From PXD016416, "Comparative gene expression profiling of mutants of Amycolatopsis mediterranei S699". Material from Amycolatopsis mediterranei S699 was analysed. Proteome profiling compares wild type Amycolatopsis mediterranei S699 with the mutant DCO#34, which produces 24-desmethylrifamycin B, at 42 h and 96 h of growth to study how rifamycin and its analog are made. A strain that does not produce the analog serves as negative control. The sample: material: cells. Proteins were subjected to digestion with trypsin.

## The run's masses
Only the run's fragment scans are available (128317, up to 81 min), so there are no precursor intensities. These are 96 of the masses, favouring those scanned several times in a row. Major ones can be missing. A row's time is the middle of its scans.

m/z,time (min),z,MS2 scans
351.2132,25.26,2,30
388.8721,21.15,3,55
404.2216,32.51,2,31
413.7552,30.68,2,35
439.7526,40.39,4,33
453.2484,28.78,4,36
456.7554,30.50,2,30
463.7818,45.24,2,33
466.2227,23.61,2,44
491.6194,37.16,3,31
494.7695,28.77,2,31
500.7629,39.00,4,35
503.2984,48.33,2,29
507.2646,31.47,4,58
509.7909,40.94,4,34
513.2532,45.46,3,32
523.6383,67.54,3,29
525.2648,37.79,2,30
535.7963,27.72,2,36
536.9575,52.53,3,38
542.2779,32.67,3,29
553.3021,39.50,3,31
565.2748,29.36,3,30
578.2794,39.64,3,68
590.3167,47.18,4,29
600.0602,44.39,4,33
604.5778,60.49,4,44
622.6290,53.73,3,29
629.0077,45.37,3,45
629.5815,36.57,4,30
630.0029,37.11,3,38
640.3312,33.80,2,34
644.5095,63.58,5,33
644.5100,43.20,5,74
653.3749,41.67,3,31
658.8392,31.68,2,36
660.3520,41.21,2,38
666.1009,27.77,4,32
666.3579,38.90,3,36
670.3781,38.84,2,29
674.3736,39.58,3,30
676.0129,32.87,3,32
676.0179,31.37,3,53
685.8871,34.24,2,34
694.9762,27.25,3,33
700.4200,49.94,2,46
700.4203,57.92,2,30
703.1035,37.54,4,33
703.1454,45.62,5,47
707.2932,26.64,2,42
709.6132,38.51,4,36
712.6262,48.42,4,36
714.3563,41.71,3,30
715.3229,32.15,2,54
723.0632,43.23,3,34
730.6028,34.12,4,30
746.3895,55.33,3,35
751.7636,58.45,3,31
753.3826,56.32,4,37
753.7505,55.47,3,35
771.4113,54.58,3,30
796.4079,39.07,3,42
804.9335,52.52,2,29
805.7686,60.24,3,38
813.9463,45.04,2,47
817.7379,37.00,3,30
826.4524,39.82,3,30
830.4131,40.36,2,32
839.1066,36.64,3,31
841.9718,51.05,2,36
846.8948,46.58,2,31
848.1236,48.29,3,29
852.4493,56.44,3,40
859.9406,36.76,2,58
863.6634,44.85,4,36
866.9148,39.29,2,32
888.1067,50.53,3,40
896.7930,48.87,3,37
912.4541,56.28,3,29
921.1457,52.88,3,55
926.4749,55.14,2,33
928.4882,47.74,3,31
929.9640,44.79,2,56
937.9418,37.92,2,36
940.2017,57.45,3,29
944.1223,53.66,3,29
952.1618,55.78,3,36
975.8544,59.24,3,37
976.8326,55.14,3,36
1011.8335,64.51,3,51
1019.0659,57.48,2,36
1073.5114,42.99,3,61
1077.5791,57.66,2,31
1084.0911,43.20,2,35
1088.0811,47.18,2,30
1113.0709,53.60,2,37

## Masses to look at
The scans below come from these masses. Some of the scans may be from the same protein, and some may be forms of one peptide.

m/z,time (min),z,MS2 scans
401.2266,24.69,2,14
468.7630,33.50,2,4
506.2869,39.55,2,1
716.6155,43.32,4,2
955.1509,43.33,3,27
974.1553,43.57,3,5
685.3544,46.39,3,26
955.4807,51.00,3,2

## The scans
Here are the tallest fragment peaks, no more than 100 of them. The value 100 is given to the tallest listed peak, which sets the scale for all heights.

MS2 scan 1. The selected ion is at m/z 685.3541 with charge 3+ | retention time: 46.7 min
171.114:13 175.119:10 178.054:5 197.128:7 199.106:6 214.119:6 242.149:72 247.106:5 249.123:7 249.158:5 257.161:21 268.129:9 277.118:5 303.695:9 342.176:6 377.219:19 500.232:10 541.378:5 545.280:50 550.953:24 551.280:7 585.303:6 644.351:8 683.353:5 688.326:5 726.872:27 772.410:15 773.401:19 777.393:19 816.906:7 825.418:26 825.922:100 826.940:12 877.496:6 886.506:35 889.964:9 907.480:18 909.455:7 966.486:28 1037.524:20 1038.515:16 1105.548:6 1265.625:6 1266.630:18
What each peak is:
242.149	b3
545.280	y4
966.486	y8
825.418	y15++
1037.524	y9
772.410	y6
175.119	y1
500.232	PTSVD internal
644.351	y5
909.455	y7
816.906	y15-NH3++
1265.625	y11
585.303	b6-H2O
Leading candidate: AGLYPTSVDLAGHQVPSWR
Confidence: confident, 99%

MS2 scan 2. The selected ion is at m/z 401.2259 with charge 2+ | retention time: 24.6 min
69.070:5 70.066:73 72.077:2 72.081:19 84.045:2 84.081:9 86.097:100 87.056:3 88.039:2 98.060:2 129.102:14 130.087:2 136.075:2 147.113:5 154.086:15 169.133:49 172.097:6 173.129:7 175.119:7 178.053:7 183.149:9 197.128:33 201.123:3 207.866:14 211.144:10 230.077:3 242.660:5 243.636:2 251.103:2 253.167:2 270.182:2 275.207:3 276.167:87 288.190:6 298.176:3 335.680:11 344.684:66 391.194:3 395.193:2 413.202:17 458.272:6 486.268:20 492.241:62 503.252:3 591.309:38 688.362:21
What each peak is:
86.097	Imm-L/I
276.167	y2
70.066	Imm-P
344.684	y6++
492.241	y4
169.133	PV-CO internal
591.309	y5
197.128	PV internal
688.362	y6
72.081	Imm-V
413.202	PVTD internal
335.680	y6-H2O++
211.144	b2
183.149	a2
175.119	y1
173.129	VT-CO internal
298.176	PVT internal
391.194	y3
201.123	VT internal
88.039	Imm-D
Leading candidate: IPVTDTR
Confidence: confident, 99%

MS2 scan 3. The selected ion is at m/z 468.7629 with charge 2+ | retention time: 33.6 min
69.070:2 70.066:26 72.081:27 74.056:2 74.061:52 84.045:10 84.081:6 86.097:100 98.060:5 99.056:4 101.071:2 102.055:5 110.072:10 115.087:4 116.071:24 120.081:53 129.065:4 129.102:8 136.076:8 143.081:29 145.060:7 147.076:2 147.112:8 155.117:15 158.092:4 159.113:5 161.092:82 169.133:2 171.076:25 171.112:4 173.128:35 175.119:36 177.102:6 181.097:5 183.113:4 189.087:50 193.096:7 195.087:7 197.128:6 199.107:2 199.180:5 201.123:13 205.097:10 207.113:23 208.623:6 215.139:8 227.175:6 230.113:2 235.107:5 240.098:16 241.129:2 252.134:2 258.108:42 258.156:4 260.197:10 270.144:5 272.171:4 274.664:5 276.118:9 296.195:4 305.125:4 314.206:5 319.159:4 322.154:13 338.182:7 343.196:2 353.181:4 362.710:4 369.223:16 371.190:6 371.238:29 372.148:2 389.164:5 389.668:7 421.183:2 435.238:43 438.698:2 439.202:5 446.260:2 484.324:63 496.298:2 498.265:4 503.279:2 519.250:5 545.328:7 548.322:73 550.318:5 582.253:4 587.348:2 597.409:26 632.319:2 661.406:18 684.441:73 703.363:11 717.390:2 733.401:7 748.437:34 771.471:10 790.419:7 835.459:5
What each peak is:
86.097	Imm-L/I
161.092	a2
684.441	y6-CH4SO
548.322	y4
484.324	y4-CH4SO
74.061	a1
189.087	b2
435.238	y3
258.108	b3-H2O
175.119	y1
173.128	SI-CO internal
748.437	y6
371.238	y3-CH4SO
597.409	y5-CH4SO
171.076	b2-H2O
661.406	y5
201.123	SI internal
322.154	y2
771.471	y7-CH4SO
276.118	b3
371.190	b4-H2O
227.175	IL internal
314.206	SIL internal
274.664	y4++
199.180	IL-CO internal
258.156	y2-CH4SO
296.195	SIL-H2O internal
158.092	y1-NH3
183.113	SI-H2O internal
305.125	y2-NH3
Leading candidate: TSSILLM(ox)R
Confidence: confident, 99%

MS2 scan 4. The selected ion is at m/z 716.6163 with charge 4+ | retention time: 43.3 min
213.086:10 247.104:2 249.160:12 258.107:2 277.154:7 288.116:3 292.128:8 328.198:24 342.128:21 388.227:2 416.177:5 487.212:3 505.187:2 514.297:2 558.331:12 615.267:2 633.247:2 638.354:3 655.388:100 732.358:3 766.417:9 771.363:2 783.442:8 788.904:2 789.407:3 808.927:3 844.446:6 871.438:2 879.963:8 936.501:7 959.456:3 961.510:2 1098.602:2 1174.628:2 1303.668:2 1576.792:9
What each peak is:
655.388	y6
328.198	y6++
342.128	PDE internal
558.331	y5
213.086	PD internal
766.417	y7-NH3
1576.792	b16
783.442	y7
292.128	YQ internal
416.177	b4
732.358	b15++
959.456	b19++
288.116	b3
789.407	b16++ isotope
487.212	b5
638.354	y6-NH3
788.904	b16++
771.363	b8
633.247	PDEYQ internal
615.267	b6
258.107	EQ internal
388.227	y3
505.187	PDEY internal
Leading candidate: TGEQAQGVVGLHQTGLPDEYQPGLNVR
Confidence: probable, 90%

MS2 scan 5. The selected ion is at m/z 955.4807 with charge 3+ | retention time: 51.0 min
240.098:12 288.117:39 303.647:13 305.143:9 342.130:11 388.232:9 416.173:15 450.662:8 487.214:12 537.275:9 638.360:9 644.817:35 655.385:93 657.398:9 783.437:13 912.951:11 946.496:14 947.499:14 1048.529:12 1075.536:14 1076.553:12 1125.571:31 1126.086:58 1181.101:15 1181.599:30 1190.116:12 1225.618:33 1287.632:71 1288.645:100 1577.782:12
Against scan 4, this peptide measures about 0.98 Da heavier. Recurring here: that scan's b3, b4, b5, y3, y6 and y7. Shifted by that mass: scan 4's b16 to 1577.782.
What each peak is:
1288.645	b13-H2O
655.385	y6
1287.632	y11
288.117	b3
644.817	b13-H2O++
1125.571	y21++
1181.599	y22-NH3++ isotope
1181.101	y22-NH3++
416.173	b4
947.499	y8 isotope
1075.536	y9
946.496	y8
783.437	y7
1577.782	b16
487.214	b5
912.951	y16++
342.130	PDE internal
638.360	y6-NH3
388.232	y3
Leading candidate: TGEQAQGVVGLHQ(deam)TGLPDEYQPGLNVR
Confidence: likely, 80%
Alternative assignments: something unlisted [unlikely, 20%]

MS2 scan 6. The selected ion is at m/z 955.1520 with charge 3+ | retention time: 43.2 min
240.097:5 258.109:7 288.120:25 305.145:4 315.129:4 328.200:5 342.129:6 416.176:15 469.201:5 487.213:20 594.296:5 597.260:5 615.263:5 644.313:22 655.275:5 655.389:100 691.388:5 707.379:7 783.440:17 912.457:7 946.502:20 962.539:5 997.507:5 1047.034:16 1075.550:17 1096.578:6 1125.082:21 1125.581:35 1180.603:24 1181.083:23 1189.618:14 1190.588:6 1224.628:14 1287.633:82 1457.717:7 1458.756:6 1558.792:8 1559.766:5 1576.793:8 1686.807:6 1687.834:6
The same neutral mass as scan 4, in a different charge state and at about the same time. Shared peaks include scan 4's b3, b4, b5, b6, b16, y6, y6++ and y7.
What each peak is:
655.389	y6
1287.633	y11
1125.581	y21++ isotope
288.120	b3
1180.603	y22-NH3++
644.313	y11++
1125.082	y21++
946.502	y8
487.213	b5
1075.550	y9
783.440	y7
1047.034	y19++
416.176	b4
1224.628	y23++
1558.792	y14
1576.793	b16
258.109	EQ internal
912.457	y16++
1457.717	y13
1096.578	y20++
342.129	PDE internal
1190.588	y10
1559.766	b16-NH3
655.275	b7-NH3
240.097	EQ-H2O internal
469.201	b5-H2O
615.263	b6
597.260	b6-H2O
328.200	y6++
997.507	y18++
315.129	GEQ internal
Leading candidate: TGEQAQGVVGLHQTGLPDEYQPGLNVR
Confidence: confident, 99%

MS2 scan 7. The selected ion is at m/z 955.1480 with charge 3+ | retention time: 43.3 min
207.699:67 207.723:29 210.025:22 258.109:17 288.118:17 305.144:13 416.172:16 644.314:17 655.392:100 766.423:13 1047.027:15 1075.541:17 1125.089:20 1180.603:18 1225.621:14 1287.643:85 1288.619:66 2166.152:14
The same precursor as scan 6 and at about the same time. The peaks in common include that scan's b3, b4, y6, y9, y11, y11++, y19++ and y21++.
What each peak is:
655.392	y6
1287.643	y11
1288.619	b13-NH3
1125.089	y21++
1180.603	y22-NH3++
258.109	EQ internal
644.314	y11++
288.118	b3
1075.541	y9
416.172	b4
1047.027	y19++
766.423	y7-NH3
Leading candidate: TGEQAQGVVGLHQTGLPDEYQPGLNVR
Confidence: probable, 90%

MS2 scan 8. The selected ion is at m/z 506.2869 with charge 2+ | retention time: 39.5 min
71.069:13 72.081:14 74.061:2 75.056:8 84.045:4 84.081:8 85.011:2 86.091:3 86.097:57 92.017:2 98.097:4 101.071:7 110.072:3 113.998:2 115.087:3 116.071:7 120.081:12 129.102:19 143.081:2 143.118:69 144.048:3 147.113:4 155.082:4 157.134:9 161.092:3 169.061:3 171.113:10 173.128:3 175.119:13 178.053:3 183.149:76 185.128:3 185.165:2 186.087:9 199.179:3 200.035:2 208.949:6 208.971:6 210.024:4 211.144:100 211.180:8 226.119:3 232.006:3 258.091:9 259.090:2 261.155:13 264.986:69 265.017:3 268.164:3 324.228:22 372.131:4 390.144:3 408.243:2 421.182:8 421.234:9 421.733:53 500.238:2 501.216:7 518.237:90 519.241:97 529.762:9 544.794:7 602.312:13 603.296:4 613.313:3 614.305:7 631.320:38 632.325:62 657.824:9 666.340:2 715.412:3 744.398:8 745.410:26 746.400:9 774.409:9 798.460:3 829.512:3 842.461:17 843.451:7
What each peak is:
518.237	y4
143.118	a2
86.097	Imm-L/I
631.320	y5
324.228	IPL internal
129.102	y1-H2O
261.155	y2
171.113	b2
421.234	y7++
744.398	y6
84.081	Imm-K-NH3
421.182	y3
501.216	y4-NH3
614.305	y5-NH3
372.131	PC(cam)N internal
147.113	y1
268.164	b3
Leading candidate: GIPLLPC(cam)NK
Confidence: confident, 99%

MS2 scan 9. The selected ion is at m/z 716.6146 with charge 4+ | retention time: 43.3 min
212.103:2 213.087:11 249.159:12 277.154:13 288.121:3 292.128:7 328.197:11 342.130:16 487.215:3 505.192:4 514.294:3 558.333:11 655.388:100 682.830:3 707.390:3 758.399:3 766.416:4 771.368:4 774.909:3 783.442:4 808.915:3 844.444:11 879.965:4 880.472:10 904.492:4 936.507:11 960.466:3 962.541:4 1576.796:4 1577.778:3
The same neutral mass as scan 6, at another charge and at about the same time. Recurring here: scan 6's b3, b5, b16, y6, y6++ and y7.
What each peak is:
655.388	y6
342.130	PDE internal
328.197	y6++
213.087	PD internal
558.333	y5
292.128	YQ internal
771.368	b8
783.442	y7
766.416	y7-NH3
505.192	PDEY internal
1576.796	b16
487.215	b5
960.466	y17-NH3++
288.121	b3
Leading candidate: TGEQAQGVVGLHQTGLPDEYQPGLNVR
Confidence: probable, 90%

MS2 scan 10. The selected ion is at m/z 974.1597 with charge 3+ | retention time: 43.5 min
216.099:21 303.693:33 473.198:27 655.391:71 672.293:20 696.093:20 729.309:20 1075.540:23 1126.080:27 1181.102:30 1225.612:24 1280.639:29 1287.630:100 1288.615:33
What each peak is:
1287.630	y11
655.391	y6
473.198	b4
1075.540	y9
216.099	b2
729.309	b7
672.293	b6
Leading candidate: (cam)-TGEQAQGVVGLHQTGLPDEYQPGLNVR
Confidence: unlikely, 35%
Alternative assignments: something unlisted [likely, 65%]

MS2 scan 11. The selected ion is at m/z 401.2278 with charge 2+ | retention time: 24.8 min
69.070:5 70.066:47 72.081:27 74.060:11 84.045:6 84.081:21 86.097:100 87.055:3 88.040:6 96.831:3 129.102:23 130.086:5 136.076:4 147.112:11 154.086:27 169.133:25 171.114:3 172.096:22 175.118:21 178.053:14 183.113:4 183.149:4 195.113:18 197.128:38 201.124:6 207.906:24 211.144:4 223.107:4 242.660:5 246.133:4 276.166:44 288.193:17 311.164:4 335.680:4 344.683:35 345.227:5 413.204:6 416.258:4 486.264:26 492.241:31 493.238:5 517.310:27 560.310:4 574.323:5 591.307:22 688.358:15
The same precursor as scan 2 and at about the same time. Recurring here: scan 2's b2, y1, y2, y4, y5, y6 and y6++.
What each peak is:
86.097	Imm-L/I
70.066	Imm-P
276.166	y2
197.128	PV internal
344.683	y6++
492.241	y4
72.081	Imm-V
169.133	PV-CO internal
591.307	y5
175.118	y1
688.358	y6
74.060	Imm-T
201.124	VT internal
88.040	Imm-D
413.204	PVTD internal
183.113	VT-H2O internal
183.149	a2
211.144	b2
335.680	y6-H2O++
Leading candidate: IPVTDTR
Confidence: confident, 98%

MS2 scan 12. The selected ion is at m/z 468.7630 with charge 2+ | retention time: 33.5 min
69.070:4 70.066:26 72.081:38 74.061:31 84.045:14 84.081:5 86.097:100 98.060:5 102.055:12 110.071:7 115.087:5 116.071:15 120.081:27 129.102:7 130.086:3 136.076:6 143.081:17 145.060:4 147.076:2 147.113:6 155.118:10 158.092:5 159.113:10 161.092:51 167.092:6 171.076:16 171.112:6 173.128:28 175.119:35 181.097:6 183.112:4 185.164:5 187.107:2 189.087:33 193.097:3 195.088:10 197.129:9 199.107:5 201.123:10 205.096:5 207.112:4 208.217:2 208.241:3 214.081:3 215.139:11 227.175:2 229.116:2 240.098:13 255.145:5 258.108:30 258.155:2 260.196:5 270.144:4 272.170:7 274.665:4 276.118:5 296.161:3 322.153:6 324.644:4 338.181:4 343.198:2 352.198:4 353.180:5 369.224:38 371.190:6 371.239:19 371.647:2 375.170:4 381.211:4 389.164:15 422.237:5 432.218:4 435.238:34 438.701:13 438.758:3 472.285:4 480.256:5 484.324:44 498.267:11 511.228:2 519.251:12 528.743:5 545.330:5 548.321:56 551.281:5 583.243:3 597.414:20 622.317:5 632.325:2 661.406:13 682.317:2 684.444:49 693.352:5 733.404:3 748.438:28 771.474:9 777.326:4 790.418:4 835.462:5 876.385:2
The same precursor as scan 3 and at about the same time. Shared peaks include that scan's b3, y1, y2, y3, y4, y4++, y5 and y6.
What each peak is:
86.097	Imm-L/I
548.321	y4
161.092	a2
684.444	y6-CH4SO
484.324	y4-CH4SO
175.119	y1
435.238	y3
189.087	b2
74.061	a1
258.108	b3-H2O
748.438	y6
371.239	y3-CH4SO
171.076	b2-H2O
661.406	y5
771.474	y7-CH4SO
322.153	y2
371.190	b4-H2O
835.462	y7
276.118	b3
158.092	y1-NH3
274.665	y4++
258.155	y2-CH4SO
Leading candidate: TSSILLM(ox)R
Confidence: confident, 99%
Likely interfering peptide: GHGATSHEVPTISVEPPR/4 at m/z 468.49, with b2 195.088, y2 272.170, y3 369.224, y4 498.267, b6 511.228, b8 777.326

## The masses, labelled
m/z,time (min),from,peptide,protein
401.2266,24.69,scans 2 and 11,IPVTDTR,CRP/FNR family transcriptional regulator (A0A9R0U704)
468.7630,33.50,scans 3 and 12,TSSILLM(ox)R,CRP/FNR family transcriptional regulator (A0A9R0U704)
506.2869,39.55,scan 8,GIPLLPC(cam)NK,CRP/FNR family transcriptional regulator (A0A9R0U704)
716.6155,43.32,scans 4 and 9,TGEQAQGVVGLHQTGLPDEYQPGLNVR,CRP/FNR family transcriptional regulator (A0A9R0U704)
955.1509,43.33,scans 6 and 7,TGEQAQGVVGLHQTGLPDEYQPGLNVR,CRP/FNR family transcriptional regulator (A0A9R0U704)
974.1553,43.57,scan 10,(cam)-TGEQAQGVVGLHQTGLPDEYQPGLNVR (only a guess),"CRP/FNR family transcriptional regulator (A0A9R0U704), if the peptide is right"
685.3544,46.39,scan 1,AGLYPTSVDLAGHQVPSWR,CRP/FNR family transcriptional regulator (A0A9R0U704)
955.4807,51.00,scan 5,TGEQAQGVVGLHQ(deam)TGLPDEYQPGLNVR (uncertain),"CRP/FNR family transcriptional regulator (A0A9R0U704), if the peptide is right"

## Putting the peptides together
- Scans 1, 2, 3, 4, 6, 7, 8, 9, 11 and 12: 5 peptides of CRP/FNR family transcriptional regulator (RAM_07715, A0A9R0U704). These scans cover residues 379-448 of its 489 residues. Scans 5 and 10 may belong here too.